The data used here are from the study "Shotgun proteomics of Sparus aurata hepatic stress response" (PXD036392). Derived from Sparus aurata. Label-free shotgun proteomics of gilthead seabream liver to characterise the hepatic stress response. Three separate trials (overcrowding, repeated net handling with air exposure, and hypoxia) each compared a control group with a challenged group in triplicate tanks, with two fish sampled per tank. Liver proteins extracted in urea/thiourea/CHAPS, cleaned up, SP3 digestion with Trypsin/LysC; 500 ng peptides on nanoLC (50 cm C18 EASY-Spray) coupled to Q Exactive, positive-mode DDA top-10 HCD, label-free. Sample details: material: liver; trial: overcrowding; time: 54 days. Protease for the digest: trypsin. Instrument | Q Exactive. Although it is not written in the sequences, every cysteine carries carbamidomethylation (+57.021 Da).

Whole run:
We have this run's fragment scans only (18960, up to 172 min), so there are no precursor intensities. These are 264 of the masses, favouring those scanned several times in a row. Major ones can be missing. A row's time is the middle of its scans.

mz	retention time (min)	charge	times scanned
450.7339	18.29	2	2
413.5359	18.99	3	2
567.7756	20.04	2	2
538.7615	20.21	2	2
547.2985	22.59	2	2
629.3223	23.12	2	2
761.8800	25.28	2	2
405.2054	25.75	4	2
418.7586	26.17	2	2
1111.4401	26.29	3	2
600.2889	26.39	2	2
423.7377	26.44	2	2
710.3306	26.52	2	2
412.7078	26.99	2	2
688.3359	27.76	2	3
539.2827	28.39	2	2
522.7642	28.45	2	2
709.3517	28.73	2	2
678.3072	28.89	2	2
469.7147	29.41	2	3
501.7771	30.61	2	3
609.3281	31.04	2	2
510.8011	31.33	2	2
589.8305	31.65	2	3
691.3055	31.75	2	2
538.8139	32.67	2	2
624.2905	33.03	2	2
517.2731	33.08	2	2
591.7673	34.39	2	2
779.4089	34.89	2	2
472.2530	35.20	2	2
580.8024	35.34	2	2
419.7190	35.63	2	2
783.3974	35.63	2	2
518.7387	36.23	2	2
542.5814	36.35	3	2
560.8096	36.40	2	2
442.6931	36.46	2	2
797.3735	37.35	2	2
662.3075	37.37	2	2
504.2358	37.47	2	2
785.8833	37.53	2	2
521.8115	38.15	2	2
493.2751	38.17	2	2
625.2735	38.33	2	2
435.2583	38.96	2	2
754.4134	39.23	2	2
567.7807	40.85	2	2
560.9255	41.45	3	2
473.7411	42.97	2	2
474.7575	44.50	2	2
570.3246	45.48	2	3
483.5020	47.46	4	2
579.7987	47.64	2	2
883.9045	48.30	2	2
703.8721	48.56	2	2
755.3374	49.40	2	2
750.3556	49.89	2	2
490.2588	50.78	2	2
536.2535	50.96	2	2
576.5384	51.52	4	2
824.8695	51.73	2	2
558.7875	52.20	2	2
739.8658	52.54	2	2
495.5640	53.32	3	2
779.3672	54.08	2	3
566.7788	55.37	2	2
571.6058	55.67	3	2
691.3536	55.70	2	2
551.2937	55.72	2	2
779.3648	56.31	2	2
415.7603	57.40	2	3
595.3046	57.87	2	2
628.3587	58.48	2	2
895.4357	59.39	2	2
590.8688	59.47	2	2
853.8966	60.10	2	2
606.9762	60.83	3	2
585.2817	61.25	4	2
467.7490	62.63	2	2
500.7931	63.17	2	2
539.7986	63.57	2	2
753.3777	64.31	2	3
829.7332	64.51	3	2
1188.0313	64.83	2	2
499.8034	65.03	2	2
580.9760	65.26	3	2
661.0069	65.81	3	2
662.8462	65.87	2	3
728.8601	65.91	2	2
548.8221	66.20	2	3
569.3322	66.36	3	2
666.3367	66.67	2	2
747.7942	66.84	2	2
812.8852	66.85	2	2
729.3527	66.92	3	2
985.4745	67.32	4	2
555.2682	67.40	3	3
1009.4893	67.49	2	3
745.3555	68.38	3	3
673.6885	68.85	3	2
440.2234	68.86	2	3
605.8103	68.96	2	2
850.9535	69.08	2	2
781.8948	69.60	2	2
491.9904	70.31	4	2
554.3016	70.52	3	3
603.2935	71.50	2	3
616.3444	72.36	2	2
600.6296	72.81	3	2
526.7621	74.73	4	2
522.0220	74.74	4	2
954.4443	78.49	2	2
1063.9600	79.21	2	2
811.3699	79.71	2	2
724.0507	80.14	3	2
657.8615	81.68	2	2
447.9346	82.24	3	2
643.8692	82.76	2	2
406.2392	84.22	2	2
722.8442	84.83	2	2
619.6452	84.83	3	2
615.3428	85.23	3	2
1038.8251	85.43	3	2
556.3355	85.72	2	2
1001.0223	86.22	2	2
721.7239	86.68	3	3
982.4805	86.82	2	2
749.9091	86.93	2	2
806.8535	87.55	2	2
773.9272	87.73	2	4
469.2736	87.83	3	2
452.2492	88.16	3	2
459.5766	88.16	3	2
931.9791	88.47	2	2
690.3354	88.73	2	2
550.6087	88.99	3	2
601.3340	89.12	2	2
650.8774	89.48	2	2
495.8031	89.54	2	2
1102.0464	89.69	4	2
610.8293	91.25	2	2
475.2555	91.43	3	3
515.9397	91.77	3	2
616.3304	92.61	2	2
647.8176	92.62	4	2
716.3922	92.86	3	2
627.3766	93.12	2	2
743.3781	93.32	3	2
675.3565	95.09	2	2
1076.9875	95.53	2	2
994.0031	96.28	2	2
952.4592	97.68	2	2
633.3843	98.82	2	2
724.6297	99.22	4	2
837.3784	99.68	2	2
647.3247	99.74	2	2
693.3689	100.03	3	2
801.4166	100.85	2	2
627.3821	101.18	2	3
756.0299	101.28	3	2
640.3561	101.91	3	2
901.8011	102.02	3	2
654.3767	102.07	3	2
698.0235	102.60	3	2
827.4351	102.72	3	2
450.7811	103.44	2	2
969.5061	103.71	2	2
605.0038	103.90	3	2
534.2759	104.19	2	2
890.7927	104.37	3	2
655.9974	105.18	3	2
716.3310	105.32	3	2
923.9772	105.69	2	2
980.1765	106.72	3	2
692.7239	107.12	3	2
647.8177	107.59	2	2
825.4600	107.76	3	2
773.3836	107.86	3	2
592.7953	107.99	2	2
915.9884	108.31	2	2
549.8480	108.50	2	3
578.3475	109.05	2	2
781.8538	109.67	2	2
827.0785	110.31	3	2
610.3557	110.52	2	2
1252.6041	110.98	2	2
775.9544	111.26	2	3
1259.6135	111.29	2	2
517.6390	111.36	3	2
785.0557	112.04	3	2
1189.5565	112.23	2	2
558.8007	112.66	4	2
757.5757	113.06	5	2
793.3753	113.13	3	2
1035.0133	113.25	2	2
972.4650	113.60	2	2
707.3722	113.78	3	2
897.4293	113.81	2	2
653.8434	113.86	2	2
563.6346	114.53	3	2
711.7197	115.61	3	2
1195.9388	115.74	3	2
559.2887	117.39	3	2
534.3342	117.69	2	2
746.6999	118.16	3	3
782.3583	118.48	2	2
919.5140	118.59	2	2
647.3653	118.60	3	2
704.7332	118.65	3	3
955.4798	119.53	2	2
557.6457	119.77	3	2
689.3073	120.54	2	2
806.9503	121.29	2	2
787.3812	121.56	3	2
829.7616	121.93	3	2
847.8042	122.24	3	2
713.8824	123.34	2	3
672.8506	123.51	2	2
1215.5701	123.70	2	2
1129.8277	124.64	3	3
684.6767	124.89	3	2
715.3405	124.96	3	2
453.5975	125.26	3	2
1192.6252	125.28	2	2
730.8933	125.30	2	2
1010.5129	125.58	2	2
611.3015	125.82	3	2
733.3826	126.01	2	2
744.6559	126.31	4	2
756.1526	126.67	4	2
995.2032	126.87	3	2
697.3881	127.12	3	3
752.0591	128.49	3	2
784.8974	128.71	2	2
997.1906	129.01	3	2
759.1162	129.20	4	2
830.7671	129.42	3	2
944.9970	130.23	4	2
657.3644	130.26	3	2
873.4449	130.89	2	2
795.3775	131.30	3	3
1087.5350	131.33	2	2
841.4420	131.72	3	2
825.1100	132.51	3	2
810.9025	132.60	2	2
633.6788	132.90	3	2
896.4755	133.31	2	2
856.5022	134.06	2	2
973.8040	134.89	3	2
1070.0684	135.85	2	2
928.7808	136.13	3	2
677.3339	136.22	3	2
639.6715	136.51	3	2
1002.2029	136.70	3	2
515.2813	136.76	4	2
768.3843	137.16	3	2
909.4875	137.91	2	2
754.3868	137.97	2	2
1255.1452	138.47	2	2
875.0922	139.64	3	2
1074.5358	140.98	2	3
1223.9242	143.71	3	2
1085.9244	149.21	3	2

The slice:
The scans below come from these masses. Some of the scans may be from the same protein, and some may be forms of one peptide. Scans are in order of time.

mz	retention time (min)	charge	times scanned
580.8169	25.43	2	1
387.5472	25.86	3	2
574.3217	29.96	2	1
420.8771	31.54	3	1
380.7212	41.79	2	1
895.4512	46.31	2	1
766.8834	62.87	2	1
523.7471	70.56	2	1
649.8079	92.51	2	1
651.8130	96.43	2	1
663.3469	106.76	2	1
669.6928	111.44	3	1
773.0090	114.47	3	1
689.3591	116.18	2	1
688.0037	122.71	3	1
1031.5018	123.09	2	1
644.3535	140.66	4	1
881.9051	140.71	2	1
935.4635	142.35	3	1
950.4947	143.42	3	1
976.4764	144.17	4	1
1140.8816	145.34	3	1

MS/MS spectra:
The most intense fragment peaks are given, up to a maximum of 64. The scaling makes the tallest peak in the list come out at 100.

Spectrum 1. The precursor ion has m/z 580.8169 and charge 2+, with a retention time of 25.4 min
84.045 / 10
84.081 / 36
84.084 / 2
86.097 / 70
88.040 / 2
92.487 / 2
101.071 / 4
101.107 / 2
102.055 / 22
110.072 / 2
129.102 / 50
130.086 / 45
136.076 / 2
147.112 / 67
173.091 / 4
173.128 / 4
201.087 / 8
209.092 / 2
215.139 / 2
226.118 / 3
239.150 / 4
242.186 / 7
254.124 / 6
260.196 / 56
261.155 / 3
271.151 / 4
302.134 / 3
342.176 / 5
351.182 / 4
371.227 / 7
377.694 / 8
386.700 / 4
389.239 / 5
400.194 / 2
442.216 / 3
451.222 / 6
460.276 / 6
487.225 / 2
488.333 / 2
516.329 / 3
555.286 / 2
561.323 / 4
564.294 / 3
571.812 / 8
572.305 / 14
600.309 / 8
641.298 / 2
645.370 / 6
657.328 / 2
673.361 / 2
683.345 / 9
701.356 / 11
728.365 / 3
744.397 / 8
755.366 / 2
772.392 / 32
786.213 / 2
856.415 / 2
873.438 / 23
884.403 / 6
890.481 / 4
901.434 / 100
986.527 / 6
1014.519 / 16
First choice: NRESLTAEIK
Estimated probability: 99%
Runners-up: none close
From: Glutathione S-transferase rho (LOC115579343, A0A671U158)
Assignments: 84.05 -> imm. E-H2O | 84.08 -> imm. K-NH3 | 86.10 -> imm. L/I | 101.11 -> imm. K | 102.06 -> imm. E | 129.10 -> y1-H2O | 130.09 -> y1-NH3 | 147.11 -> y1 | 173.09 -> TA internal | 201.09 -> AE internal | 215.14 -> LT internal | 242.19 -> y2-H2O | 254.12 -> b2-NH3 | 260.20 -> y2 | 271.15 -> b2 | 302.13 -> TAE internal | 342.18 -> b6-H2O++ | 351.18 -> b6++ | 371.23 -> y3-H2O | 377.69 -> b7-H2O++ | 386.70 -> b7++ | 389.24 -> y3 | 400.19 -> b3 | 442.22 -> b8-H2O++ | 451.22 -> b8++ | 460.28 -> y4 | 487.23 -> b4 | 561.32 -> y5 | 571.81 -> precursor-H2O++ | 572.31 -> precursor-NH3++ | 600.31 -> b5 | 673.36 -> a6 | 683.35 -> b6-H2O | 701.36 -> b6 | 744.40 -> a7 | 755.37 -> b7-NH3 | 772.39 -> b7 | 873.44 -> a8 | 884.40 -> b8-NH3 | 890.48 -> y8 | 901.43 -> b8 | 986.53 -> a9 | 1014.52 -> b9

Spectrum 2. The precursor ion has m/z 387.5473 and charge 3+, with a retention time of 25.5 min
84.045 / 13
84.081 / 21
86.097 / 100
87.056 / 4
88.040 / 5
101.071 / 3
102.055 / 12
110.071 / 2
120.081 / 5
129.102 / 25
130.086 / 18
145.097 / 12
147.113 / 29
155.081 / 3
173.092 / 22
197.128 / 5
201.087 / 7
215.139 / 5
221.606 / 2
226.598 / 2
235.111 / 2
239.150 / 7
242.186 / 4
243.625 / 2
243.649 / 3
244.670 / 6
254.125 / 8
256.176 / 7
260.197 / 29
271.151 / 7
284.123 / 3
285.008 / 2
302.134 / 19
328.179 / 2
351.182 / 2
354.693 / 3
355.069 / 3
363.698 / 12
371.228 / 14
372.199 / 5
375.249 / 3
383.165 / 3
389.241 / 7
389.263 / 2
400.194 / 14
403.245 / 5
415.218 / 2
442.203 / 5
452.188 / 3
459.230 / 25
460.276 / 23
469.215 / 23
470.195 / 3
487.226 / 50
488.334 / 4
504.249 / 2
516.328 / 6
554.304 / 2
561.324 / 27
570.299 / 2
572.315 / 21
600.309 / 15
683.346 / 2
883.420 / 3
Same neutral mass as scan 1, at another charge and at about the same time. The peaks in common include that scan's b4, b5, b6++, y1, y2, y3, y4 and y5.
First choice: NRESLTAEIK
Estimated probability: 99%
Runners-up: none close
From: Glutathione S-transferase rho (LOC115579343, A0A671U158)
Assignments: 84.05 -> imm. E-H2O | 84.08 -> imm. K-NH3 | 86.10 -> imm. L/I | 87.06 -> a1 | 102.06 -> imm. E | 129.10 -> y1-H2O | 130.09 -> y1-NH3 | 145.10 -> TA-CO internal | 147.11 -> y1 | 155.08 -> TA-H2O internal | 173.09 -> TA internal | 197.13 -> LT-H2O internal | 201.09 -> AE internal | 215.14 -> LT internal | 235.11 -> b4-H2O++ | 242.19 -> y2-H2O | 254.13 -> b2-NH3 | 260.20 -> y2 | 271.15 -> b2 | 284.12 -> TAE-H2O internal | 302.13 -> TAE internal | 351.18 -> b6++ | 371.23 -> y3-H2O | 372.20 -> a3 | 383.17 -> b3-NH3 | 389.24 -> y3 | 400.19 -> b3 | 415.22 -> LTAE internal | 459.23 -> a4 | 460.28 -> y4 | 469.22 -> b4-H2O | 470.20 -> b4-NH3 | 487.23 -> b4 | 561.32 -> y5 | 572.32 -> a5 | 600.31 -> b5 | 683.35 -> b6-H2O | 883.42 -> b8-H2O

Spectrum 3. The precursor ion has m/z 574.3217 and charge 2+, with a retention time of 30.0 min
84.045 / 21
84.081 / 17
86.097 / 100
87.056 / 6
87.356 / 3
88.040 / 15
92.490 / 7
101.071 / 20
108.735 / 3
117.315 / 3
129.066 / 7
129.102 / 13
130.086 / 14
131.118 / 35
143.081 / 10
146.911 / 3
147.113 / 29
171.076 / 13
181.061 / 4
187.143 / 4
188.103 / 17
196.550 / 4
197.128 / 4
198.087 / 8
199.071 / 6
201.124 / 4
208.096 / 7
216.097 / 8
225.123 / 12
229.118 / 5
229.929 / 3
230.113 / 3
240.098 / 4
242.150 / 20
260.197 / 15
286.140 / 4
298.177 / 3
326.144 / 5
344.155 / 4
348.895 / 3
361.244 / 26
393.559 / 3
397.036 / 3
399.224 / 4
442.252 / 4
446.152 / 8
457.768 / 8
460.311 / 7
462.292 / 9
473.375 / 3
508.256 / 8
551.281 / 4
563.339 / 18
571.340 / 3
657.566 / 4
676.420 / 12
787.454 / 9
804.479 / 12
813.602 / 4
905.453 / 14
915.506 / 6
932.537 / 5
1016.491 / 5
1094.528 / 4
First choice: NTQQLTTTIK
Estimated probability: 99%
Runners-up: none close
From: Alpha-2-macroglobulin domain-containing protein (LOC115568597, A0A671V1M2)
Assignments: 84.05 -> imm. Q-NH3 | 84.08 -> imm. K-NH3 | 86.10 -> imm. L/I | 87.06 -> a1 | 101.07 -> imm. Q | 129.10 -> y1-H2O | 130.09 -> y1-NH3 | 147.11 -> y1 | 188.10 -> a2 | 198.09 -> b2-H2O | 199.07 -> b2-NH3 | 216.10 -> b2 | 230.11 -> TQ internal | 242.15 -> QL internal | 260.20 -> y2 | 326.14 -> b3-H2O | 344.16 -> b3 | 361.24 -> y3 | 457.77 -> y8-H2O++ | 462.29 -> y4 | 563.34 -> y5 | 676.42 -> y6 | 787.45 -> y7-NH3 | 804.48 -> y7 | 915.51 -> y8-NH3 | 932.54 -> y8

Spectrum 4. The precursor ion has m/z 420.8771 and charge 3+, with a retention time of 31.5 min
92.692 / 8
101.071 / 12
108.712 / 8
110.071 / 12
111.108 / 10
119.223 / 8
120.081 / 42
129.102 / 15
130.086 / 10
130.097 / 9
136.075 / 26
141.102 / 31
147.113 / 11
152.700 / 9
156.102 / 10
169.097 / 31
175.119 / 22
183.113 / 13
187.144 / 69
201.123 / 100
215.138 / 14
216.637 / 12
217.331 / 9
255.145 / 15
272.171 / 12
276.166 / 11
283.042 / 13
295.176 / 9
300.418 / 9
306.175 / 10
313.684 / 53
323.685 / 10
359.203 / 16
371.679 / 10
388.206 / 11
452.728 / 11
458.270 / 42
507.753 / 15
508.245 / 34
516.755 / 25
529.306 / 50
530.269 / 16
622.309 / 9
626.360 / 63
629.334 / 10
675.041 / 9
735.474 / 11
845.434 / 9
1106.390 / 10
First choice: DIQEEVDRTR
Estimated probability: 99%
Runners-up: none close
From: Leucine-rich repeat-containing protein 59 (lrrc59, A0A671X8Q0)
Assignments: 101.07 -> imm. Q | 175.12 -> y1 | 201.12 -> a2 | 216.64 -> y3++ | 276.17 -> y2 | 323.69 -> y5++ | 388.21 -> y6++ | 452.73 -> y7++ | 507.75 -> y8-H2O++ | 508.25 -> y8-NH3++ | 516.76 -> y8++ | 530.27 -> y4-NH3 | 629.33 -> y5-NH3
Probable second peptide in the scan: TLPAVSPR, 2+, precursor 420.75. Ions: 215.14 -> b2 | 272.17 -> y2 | 359.20 -> y3 | 458.27 -> y4 | 529.31 -> y5 | 626.36 -> y6

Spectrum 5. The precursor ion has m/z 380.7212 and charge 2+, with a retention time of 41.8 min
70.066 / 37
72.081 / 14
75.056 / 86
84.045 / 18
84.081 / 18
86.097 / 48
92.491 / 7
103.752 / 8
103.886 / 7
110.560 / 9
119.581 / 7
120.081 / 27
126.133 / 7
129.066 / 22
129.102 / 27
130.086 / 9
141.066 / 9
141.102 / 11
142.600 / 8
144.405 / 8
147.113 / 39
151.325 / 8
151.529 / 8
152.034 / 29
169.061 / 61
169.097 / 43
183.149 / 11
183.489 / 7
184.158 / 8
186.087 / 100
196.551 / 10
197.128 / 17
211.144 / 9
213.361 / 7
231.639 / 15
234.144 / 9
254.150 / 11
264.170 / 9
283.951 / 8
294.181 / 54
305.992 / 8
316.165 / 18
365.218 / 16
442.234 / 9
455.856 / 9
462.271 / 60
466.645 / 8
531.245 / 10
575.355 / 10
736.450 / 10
First choice: GQLPAFK
Estimated probability: 99%
Runners-up: none close
From: Glutathione S-transferase rho (LOC115579343, A0A671U158)
Assignments: 70.07 -> imm. P | 84.05 -> imm. Q-NH3 | 84.08 -> imm. K-NH3 | 86.10 -> imm. L/I | 120.08 -> imm. F | 129.10 -> y1-H2O | 130.09 -> y1-NH3 | 141.10 -> PA-CO internal | 147.11 -> y1 | 169.06 -> b2-NH3 | 169.10 -> PA internal | 183.15 -> LP-CO internal | 186.09 -> b2 | 211.14 -> LP internal | 231.64 -> y4++ | 294.18 -> y2 | 316.17 -> PAF internal | 365.22 -> y3 | 462.27 -> y4 | 575.36 -> y5

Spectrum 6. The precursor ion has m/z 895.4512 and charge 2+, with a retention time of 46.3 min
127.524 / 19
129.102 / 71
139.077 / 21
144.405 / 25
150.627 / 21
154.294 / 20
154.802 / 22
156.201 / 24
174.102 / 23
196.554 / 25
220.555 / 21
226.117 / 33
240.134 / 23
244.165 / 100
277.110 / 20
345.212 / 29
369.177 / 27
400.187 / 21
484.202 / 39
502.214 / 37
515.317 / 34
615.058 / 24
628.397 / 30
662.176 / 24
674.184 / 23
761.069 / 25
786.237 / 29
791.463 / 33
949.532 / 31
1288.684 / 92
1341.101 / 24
First choice: EKEDPQNGTYIGLTPK
Estimated probability: 90%
Runners-up: none close
From: Lysosome membrane protein 2-like (LOC115592573, A0A671V3F1)
Assignments: 129.10 -> y1-H2O | 226.12 -> PQ internal | 240.13 -> b2-H2O | 244.17 -> y2 | 345.21 -> y3 | 369.18 -> b3-H2O | 484.20 -> b4-H2O | 502.21 -> b4 | 515.32 -> y5 | 628.40 -> y6 | 791.46 -> y7 | 949.53 -> y9 | 1288.68 -> y12

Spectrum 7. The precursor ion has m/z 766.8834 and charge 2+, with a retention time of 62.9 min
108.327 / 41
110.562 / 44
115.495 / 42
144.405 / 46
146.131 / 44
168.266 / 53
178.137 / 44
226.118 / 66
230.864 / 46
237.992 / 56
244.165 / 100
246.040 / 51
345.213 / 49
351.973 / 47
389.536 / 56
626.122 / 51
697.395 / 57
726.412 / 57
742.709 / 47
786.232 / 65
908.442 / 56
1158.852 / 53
First choice: EDPQNGTYIGLTPK
Estimated probability: 60%
Runners-up: something else (prob. 40%)
From: Lysosome membrane protein 2-like (LOC115592573, A0A671V3F1), if the peptide is right
Assignments: 244.17 -> y2 | 345.21 -> y3

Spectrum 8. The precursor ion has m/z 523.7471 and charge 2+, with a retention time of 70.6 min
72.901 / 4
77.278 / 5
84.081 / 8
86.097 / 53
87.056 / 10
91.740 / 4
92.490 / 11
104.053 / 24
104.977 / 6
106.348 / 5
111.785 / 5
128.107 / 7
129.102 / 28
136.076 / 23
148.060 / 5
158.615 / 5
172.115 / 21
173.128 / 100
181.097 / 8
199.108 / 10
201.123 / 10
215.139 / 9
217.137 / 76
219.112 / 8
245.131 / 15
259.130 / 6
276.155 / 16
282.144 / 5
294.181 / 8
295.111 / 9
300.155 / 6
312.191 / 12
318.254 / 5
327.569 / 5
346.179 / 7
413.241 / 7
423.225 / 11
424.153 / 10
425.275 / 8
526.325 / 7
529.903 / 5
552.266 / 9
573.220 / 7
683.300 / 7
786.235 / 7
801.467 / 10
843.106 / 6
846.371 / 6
First choice: SIYMEFEK
Estimated probability: 99%
Runners-up: none close
From: Lysosome membrane protein 2-like (LOC115592573, A0A671V3F1)
Assignments: 84.08 -> imm. K-NH3 | 86.10 -> imm. L/I | 104.05 -> imm. M | 129.10 -> y1-H2O | 136.08 -> imm. Y | 173.13 -> a2 | 201.12 -> b2 | 259.13 -> y2-NH3 | 276.16 -> y2 | 295.11 -> YM internal | 346.18 -> b3-H2O | 423.23 -> y3 | 424.15 -> YME internal | 552.27 -> y4 | 683.30 -> y5 | 846.37 -> y6

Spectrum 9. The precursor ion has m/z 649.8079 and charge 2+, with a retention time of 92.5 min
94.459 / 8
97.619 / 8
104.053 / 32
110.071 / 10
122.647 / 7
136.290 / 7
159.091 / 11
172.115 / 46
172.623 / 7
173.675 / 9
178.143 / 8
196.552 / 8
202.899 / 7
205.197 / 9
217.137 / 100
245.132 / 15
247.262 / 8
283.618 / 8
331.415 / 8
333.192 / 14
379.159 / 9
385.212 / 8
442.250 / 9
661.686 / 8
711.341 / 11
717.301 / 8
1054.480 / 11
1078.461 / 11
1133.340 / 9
First choice: MIDDITYNWK
Estimated probability: 90%
Runners-up: none close
From: a variant or close relative of Glutathione S-transferase rho (LOC115579343, A0A671U158)
Assignments: 104.05 -> imm. M | 159.09 -> imm. W | 217.14 -> a2 | 245.13 -> b2 | 333.19 -> y2 | 379.16 -> TYN internal | 711.34 -> y5 | 1054.48 -> y8

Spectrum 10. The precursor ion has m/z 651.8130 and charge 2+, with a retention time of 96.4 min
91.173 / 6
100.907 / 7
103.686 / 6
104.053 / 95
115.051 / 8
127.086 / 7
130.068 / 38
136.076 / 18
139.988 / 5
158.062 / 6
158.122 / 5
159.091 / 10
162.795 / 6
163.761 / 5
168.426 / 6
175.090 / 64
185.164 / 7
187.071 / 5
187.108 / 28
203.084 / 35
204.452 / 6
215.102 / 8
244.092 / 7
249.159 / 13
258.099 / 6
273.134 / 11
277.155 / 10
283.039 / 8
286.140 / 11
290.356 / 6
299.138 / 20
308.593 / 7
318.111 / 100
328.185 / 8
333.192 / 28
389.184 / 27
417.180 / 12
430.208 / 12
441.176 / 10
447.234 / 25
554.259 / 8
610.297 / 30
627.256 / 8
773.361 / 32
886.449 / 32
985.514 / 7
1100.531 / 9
First choice: MADVIYYNWK
Estimated probability: 99%
Runners-up: none close
From: a variant or close relative of Glutathione S-transferase rho (LOC115579343, A0A671U158)
Assignments: 104.05 -> imm. M | 136.08 -> imm. Y | 159.09 -> imm. W | 175.09 -> a2 | 187.07 -> AD internal | 187.11 -> DV-CO internal | 203.08 -> b2 | 215.10 -> DV internal | 249.16 -> IY-CO internal | 277.16 -> IY internal | 286.14 -> ADV internal | 318.11 -> b3 | 328.19 -> DVI internal | 333.19 -> y2 | 389.18 -> a4 | 417.18 -> b4 | 430.21 -> y3-NH3 | 441.18 -> YYN internal | 447.23 -> y3 | 554.26 -> IYYN internal | 610.30 -> y4 | 627.26 -> YYNW internal | 773.36 -> y5 | 886.45 -> y6 | 985.51 -> y7 | 1100.53 -> y8

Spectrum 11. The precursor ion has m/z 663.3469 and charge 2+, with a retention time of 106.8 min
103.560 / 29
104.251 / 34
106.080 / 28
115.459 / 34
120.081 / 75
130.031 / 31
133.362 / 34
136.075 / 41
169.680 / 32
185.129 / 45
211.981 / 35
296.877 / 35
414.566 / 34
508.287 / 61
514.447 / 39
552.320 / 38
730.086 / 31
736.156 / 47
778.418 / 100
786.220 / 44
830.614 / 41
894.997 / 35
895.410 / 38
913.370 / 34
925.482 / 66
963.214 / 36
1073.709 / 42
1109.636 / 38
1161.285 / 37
First choice: LADTFGNVFSVR
Estimated probability: 90%
Runners-up: none close
From: Cytochrome P450, family 2, subfamily N, polypeptide 13 (LOC115592003, A0A671VYZ4)
Assignments: 120.08 -> imm. F | 185.13 -> b2 | 508.29 -> y4 | 778.42 -> y7 | 925.48 -> y8

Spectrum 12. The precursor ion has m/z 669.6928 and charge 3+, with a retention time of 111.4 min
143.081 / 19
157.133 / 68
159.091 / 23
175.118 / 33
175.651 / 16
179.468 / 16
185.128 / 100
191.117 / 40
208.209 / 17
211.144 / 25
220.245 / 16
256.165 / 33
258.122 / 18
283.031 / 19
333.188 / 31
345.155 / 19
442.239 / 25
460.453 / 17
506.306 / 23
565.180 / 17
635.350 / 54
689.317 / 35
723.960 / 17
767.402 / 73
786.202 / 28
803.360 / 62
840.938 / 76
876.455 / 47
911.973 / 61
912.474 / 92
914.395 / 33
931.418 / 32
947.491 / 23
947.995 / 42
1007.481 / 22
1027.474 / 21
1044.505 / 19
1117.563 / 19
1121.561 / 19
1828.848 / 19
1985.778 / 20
First choice: LAAAFGVTRLEQDEFALR
Estimated probability: 99%
Runners-up: none close
From: Trifunctional enzyme subunit beta, mitochondrial (HADHB, A0A671VLM2)
Assignments: 143.08 -> AA internal | 157.13 -> a2 | 175.12 -> y1 | 185.13 -> b2 | 256.17 -> b3 | 506.31 -> y4 | 635.35 -> y5 | 767.40 -> y13++ | 840.94 -> y14++ | 876.46 -> y15++ | 911.97 -> y16++ | 912.47 -> y16++ 13C | 947.49 -> y17++ | 948.00 -> y17++ 13C | 1007.48 -> y8
Probable second peptide in the scan: AFNTLSAWALQNGPSDASR, 3+, precursor 669.33. Ions: 333.19 -> y3 | 689.32 -> y7 | 803.36 -> y8 | 931.42 -> y9 | 1044.51 -> y10

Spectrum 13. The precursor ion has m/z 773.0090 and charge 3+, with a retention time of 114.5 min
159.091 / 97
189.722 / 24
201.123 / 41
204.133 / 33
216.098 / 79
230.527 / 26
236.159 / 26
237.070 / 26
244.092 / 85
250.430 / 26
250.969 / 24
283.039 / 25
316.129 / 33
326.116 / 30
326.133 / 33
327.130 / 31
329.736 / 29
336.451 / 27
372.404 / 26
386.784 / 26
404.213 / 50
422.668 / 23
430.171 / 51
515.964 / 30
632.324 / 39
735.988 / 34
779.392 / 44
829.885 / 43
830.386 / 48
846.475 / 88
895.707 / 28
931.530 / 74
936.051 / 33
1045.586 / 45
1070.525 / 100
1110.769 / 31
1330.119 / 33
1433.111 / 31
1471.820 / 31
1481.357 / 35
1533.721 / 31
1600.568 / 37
First choice: NEWETPDNFNPGHFLDAEGK
Estimated probability: 90%
Runners-up: none close
From: Cytochrome P450, family 2, subfamily N, polypeptide 13 (LOC115592003, A0A671VYZ4)
Assignments: 159.09 -> imm. W | 204.13 -> y2 | 216.10 -> a2 | 244.09 -> b2 | 327.13 -> PDN internal | 404.21 -> y4 | 430.17 -> b3 | 632.32 -> y6 | 779.39 -> y7 | 1070.53 -> y10

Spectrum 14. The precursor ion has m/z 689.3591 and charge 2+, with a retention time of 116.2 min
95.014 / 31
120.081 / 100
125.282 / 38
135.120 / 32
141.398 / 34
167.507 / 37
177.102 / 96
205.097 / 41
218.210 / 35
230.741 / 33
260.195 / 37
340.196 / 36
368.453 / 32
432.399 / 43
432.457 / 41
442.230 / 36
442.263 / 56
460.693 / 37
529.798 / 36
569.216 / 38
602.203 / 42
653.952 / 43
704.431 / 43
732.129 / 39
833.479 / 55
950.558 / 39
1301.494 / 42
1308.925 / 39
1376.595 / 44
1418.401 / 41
First choice: GFDPQESMLLLK
Estimated probability: 90%
Runners-up: none close
From: Kynureninase (KYNU, A0A671YWE1) (or a close relative)
Assignments: 120.08 -> imm. F | 177.10 -> a2 | 205.10 -> b2 | 260.20 -> y2 | 529.80 -> y9++ | 704.43 -> y6 | 833.48 -> y7

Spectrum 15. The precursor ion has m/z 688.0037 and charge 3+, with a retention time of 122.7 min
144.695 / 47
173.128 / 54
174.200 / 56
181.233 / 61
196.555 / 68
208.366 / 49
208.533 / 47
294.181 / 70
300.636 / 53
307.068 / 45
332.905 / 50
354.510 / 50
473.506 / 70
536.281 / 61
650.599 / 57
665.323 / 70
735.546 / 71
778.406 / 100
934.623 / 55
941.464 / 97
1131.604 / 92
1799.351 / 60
First choice: VLNESYAACLYLENQFK
Estimated probability: 90%
Runners-up: none close
From: a variant or close relative of Glutathione S-transferase rho (LOC115579343, A0A671U158)
Assignments: 294.18 -> y2 | 536.28 -> y4 | 665.32 -> y5 | 778.41 -> y6 | 941.46 -> y7

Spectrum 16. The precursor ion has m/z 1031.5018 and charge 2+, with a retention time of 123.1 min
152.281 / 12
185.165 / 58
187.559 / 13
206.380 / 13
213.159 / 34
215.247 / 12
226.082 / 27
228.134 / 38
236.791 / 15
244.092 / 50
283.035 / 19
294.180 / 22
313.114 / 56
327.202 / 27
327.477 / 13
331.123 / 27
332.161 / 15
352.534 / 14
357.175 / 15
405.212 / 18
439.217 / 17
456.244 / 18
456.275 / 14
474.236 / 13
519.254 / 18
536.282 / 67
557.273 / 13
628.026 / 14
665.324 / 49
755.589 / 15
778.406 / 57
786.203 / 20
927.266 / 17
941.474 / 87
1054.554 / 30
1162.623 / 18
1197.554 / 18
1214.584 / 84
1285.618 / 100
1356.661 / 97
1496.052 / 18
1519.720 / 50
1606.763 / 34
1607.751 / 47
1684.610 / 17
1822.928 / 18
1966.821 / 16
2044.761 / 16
Same neutral mass as scan 15, in a different charge state and at about the same time. The peaks in common include scan 15's y2, y4, y5, y6 and y7.
First choice: VLNESYAACLYLENQFK
Estimated probability: 99%
Runners-up: none close
From: a variant or close relative of Glutathione S-transferase rho (LOC115579343, A0A671U158)
Assignments: 185.17 -> a2 | 213.16 -> b2 | 226.08 -> NE-H2O internal | 228.13 -> LN internal | 244.09 -> NE internal | 294.18 -> y2 | 313.11 -> NES-H2O internal | 327.20 -> b3 | 331.12 -> NES internal | 357.18 -> LNE internal | 405.21 -> y3-NH3 | 439.22 -> b4-NH3 | 456.24 -> b4 | 519.25 -> y4-NH3 | 536.28 -> y4 | 665.32 -> y5 | 778.41 -> y6 | 941.47 -> y7 | 1054.55 -> y8 | 1197.55 -> y9-NH3 | 1214.58 -> y9 | 1285.62 -> y10 | 1356.66 -> y11 | 1519.72 -> y12 | 1606.76 -> y13

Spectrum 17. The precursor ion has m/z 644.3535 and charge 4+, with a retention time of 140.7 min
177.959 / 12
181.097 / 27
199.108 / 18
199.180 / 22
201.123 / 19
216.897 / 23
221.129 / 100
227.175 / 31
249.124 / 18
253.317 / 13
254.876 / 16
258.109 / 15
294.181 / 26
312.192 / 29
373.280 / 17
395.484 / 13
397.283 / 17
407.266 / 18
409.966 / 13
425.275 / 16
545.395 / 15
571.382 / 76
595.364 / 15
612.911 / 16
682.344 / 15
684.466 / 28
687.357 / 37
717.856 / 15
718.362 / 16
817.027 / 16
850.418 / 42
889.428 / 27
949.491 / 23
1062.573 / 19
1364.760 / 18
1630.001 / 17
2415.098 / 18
First choice: TFEQLHATIGHQALDDILPTLLK
Estimated probability: 90%
Runners-up: none close
From: GCN1 activator of EIF2AK4 (GCN1, A0A671VNW3)
Assignments: 221.13 -> a2 | 249.12 -> b2 | 294.18 -> LPT-H2O internal | 312.19 -> LPT internal | 373.28 -> y3 | 425.28 -> ILPT internal | 571.38 -> y5 | 682.34 -> b12++ | 684.47 -> y6 | 717.86 -> b13++ | 718.36 -> b13++ 13C | 889.43 -> b16++
Probable second peptide in the scan: LLIVYPWTQR, 2+, precursor 644.87. Ions: 227.18 -> b2 | 687.36 -> y5 | 850.42 -> y6 | 949.49 -> y7 | 1062.57 -> y8

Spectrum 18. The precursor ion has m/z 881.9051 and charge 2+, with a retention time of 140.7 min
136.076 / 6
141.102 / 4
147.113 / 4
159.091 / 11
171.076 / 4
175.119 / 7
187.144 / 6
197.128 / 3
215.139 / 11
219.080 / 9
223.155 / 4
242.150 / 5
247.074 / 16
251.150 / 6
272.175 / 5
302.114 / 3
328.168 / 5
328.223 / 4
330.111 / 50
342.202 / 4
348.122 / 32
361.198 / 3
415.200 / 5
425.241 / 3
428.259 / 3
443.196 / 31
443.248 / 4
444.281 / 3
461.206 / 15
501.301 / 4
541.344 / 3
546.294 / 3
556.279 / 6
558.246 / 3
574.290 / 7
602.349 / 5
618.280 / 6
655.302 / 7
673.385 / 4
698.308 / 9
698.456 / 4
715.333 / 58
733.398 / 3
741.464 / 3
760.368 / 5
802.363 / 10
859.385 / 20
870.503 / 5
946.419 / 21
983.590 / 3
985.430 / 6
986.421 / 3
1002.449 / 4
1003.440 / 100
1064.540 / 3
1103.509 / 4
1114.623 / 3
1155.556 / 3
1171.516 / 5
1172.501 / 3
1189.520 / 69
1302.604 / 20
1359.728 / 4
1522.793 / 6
First choice: DMTLLWGSGSPPCWR
Estimated probability: 99%
Runners-up: none close
From: Glutathione S-transferase rho (LOC115579343, A0A671U158)
Assignments: 159.09 -> imm. W | 175.12 -> y1 | 187.14 -> TL-CO internal | 197.13 -> TL-H2O internal | 215.14 -> TL internal | 219.08 -> a2 | 247.07 -> b2 | 328.22 -> TLL internal | 330.11 -> b3-H2O | 348.12 -> b3 | 361.20 -> y2 | 443.20 -> b4-H2O | 461.21 -> b4 | 546.29 -> a5 | 556.28 -> b5-H2O | 574.29 -> b5 | 618.28 -> y4 | 698.31 -> y5-NH3 | 715.33 -> y5 | 760.37 -> b6 | 802.36 -> y6 | 859.39 -> y7 | 946.42 -> y8 | 985.43 -> y9-H2O | 986.42 -> y9-NH3 | 1003.44 -> y9 | 1171.52 -> y10-H2O | 1172.50 -> y10-NH3 | 1189.52 -> y10 | 1302.60 -> y11

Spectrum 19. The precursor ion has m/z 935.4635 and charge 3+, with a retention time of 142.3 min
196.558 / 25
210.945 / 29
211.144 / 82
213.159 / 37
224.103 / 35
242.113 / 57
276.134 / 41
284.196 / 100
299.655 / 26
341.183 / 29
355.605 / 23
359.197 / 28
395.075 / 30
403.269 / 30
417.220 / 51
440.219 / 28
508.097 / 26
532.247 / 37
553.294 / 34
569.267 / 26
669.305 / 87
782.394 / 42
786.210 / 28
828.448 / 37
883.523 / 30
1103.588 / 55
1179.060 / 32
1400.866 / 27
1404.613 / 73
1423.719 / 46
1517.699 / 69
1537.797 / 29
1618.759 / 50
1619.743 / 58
First choice: LGLFQGTAVDALTLDTENYLHDNQR
Estimated probability: 90%
Runners-up: none close
From: Zgc:194887 (zgc:194887, A0A671WVA5)
Assignments: 284.20 -> b3 | 417.22 -> y3 | 532.25 -> y4 | 669.31 -> y5 | 782.39 -> y6 | 1179.06 -> y21-NH3++ | 1404.61 -> y11 | 1517.70 -> y12 | 1618.76 -> y13

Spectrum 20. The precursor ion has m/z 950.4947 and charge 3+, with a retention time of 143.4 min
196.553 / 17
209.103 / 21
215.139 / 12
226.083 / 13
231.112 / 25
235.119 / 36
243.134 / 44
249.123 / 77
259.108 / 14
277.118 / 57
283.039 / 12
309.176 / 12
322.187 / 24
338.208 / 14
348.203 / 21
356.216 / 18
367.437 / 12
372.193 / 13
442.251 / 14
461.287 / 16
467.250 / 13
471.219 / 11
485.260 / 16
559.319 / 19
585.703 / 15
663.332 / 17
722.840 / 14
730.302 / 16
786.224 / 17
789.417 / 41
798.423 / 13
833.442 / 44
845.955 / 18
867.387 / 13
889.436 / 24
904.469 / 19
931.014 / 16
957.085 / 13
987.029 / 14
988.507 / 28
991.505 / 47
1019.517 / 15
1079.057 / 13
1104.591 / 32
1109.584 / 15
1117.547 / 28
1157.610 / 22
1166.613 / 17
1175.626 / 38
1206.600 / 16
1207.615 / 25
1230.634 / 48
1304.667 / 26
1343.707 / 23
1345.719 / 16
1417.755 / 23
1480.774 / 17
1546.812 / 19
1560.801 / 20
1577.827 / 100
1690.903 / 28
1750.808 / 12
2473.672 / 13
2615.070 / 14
First choice: EFIENNLEAVLPHLLEVNTDNQAVK
Estimated probability: 90%
Runners-up: none close
From: GCN1 activator of EIF2AK4 (GCN1, A0A671VNW3)
Assignments: 215.14 -> IE-CO internal | 235.12 -> PH internal | 243.13 -> IE internal | 249.12 -> a2 | 259.11 -> b2-H2O | 277.12 -> b2 | 338.21 -> LLE-H2O internal | 348.20 -> LPH internal | 356.22 -> LLE internal | 372.19 -> b3-H2O | 461.29 -> LPHL internal | 471.22 -> IENN internal | 559.32 -> y5 | 730.30 -> b6-NH3 | 789.42 -> y14++ | 845.96 -> y15++ | 889.44 -> y8 | 931.01 -> y17++ | 987.03 -> y18-NH3++ | 988.51 -> y9 | 1117.55 -> y10 | 1157.61 -> y21-NH3++ | 1230.63 -> y11 | 1343.71 -> y12 | 1480.77 -> y13 | 1560.80 -> y14-NH3 | 1577.83 -> y14 | 1690.90 -> y15

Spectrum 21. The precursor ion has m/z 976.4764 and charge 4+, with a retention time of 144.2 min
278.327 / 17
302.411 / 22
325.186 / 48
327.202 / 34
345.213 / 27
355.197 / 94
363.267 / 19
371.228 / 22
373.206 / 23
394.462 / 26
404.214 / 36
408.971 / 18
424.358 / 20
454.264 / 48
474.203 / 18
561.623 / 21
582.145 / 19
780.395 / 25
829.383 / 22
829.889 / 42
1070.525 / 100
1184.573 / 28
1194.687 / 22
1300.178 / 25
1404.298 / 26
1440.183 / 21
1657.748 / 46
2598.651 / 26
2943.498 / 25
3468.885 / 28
First choice: GTTLVPNLTSVLFDKNEWETPDNFNPGHFLDAEGK
Estimated probability: 60%
Runners-up: something else (prob. 40%)
From: Cytochrome P450, family 2, subfamily N, polypeptide 13 (LOC115592003, A0A671VYZ4), if the peptide is right
Assignments: 325.19 -> PNL internal | 345.21 -> a4 | 355.20 -> b4-H2O | 373.21 -> b4 | 404.21 -> y4 | 454.26 -> b5-H2O | 829.38 -> y15++ | 829.89 -> y15++ 13C | 1070.53 -> y10 | 1184.57 -> y11 | 1657.75 -> y15

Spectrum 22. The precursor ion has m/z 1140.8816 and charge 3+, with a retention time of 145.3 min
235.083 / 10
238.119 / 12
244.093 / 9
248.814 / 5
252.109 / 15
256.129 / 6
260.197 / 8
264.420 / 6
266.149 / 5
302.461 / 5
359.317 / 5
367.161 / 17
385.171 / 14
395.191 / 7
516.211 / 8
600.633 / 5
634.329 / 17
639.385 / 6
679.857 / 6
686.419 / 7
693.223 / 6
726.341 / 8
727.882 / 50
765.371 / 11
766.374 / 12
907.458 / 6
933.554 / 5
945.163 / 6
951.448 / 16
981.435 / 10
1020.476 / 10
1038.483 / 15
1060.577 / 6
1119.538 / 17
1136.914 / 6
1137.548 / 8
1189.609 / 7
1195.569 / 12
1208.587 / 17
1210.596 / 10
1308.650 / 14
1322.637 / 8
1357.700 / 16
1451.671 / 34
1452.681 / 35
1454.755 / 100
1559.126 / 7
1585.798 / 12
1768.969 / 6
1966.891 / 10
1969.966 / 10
First choice: NHPSVVMWSVANEPASEMPPAEFYFETLIK
Estimated probability: 99%
Runners-up: none close
From: Beta-glucuronidase (GUSB, A0A671TNR7)
Assignments: 235.08 -> b2-NH3 | 238.12 -> PAS-H2O internal | 244.09 -> NE internal | 252.11 -> b2 | 256.13 -> PAS internal | 260.20 -> y2 | 266.15 -> PPA internal | 385.17 -> EPAS internal | 395.19 -> PPAE internal | 516.21 -> PASEM internal | 634.33 -> b6 | 726.34 -> b13++ | 727.88 -> y12++ | 765.37 -> b7 | 951.45 -> b8 | 1020.48 -> b9-H2O | 1038.48 -> b9 | 1060.58 -> y8 | 1119.54 -> b10-H2O | 1137.55 -> b10 | 1189.61 -> y9 | 1208.59 -> b11 | 1322.64 -> b12 | 1357.70 -> y11 | 1451.67 -> b13 | 1452.68 -> b13 13C | 1454.76 -> y12 | 1585.80 -> y13 | 1966.89 -> b18 | 1969.97 -> y17

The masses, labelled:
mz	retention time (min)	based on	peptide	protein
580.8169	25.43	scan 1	NRESLTAEIK	Glutathione S-transferase rho (A0A671U158)
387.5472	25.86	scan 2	NRESLTAEIK	Glutathione S-transferase rho (A0A671U158)
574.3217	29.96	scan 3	NTQQLTTTIK	Alpha-2-macroglobulin domain-containing protein (A0A671V1M2)
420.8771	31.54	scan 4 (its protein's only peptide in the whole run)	DIQEEVDRTR	lrrc59 (rests on one peptide)
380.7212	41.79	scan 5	GQLPAFK	Glutathione S-transferase rho (A0A671U158)
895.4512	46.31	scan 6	EKEDPQNGTYIGLTPK	Lysosome membrane protein 2-like (A0A671V3F1)
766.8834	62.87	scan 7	EDPQNGTYIGLTPK (uncertain)	Lysosome membrane protein 2-like (A0A671V3F1), if the peptide is right
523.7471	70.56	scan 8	SIYMEFEK	Lysosome membrane protein 2-like (A0A671V3F1)
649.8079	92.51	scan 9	MIDDITYNWK	a variant or close relative of Glutathione S-transferase rho (A0A671U158)
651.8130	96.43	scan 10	MADVIYYNWK	a variant or close relative of Glutathione S-transferase rho (A0A671U158)
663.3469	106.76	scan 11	LADTFGNVFSVR	Cytochrome P450, family 2, subfamily N, polypeptide 13 (A0A671VYZ4)
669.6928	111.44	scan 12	LAAAFGVTRLEQDEFALR	HADHB
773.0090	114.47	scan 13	NEWETPDNFNPGHFLDAEGK	Cytochrome P450, family 2, subfamily N, polypeptide 13 (A0A671VYZ4)
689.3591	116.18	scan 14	GFDPQESMLLLK	KYNU (or a close relative)
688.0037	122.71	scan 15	VLNESYAACLYLENQFK	a variant or close relative of Glutathione S-transferase rho (A0A671U158)
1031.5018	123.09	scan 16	VLNESYAACLYLENQFK	a variant or close relative of Glutathione S-transferase rho (A0A671U158)
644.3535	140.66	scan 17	TFEQLHATIGHQALDDILPTLLK	GCN1
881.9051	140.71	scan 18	DMTLLWGSGSPPCWR	Glutathione S-transferase rho (A0A671U158)
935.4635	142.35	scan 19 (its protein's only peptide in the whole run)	LGLFQGTAVDALTLDTENYLHDNQR	Zgc:194887 (A0A671WVA5) (rests on one peptide)
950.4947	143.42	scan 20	EFIENNLEAVLPHLLEVNTDNQAVK	GCN1
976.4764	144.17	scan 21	GTTLVPNLTSVLFDKNEWETPDNFNPGHFLDAEGK (uncertain)	Cytochrome P450, family 2, subfamily N, polypeptide 13 (A0A671VYZ4), if the peptide is right
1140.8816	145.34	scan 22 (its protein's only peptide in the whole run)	NHPSVVMWSVANEPASEMPPAEFYFETLIK	GUSB (rests on one peptide)

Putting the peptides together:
- Scans 1, 2, 5, 9, 10, 15, 16 and 18: 6 peptides of Glutathione S-transferase rho (LOC115579343, A0A671U158) or of its close relatives.
- Scans 6 and 8: 2 peptides of Lysosome membrane protein 2-like (LOC115592573, A0A671V3F1). These scans cover residues 278-285 and 499-514 of its 519 residues. Scan 7 may belong here too.
- Scans 11 and 13: 2 peptides of Cytochrome P450, family 2, subfamily N, polypeptide 13 (LOC115592003, A0A671VYZ4). These scans cover residues 65-76 and 409-428 of its 498 residues. Scan 21 may belong here too.
- Scans 17 and 20: 2 peptides of GCN1 activator of EIF2AK4 (GCN1, A0A671VNW3). These scans cover residues 688-712 and 2014-2036 of its 2656 residues.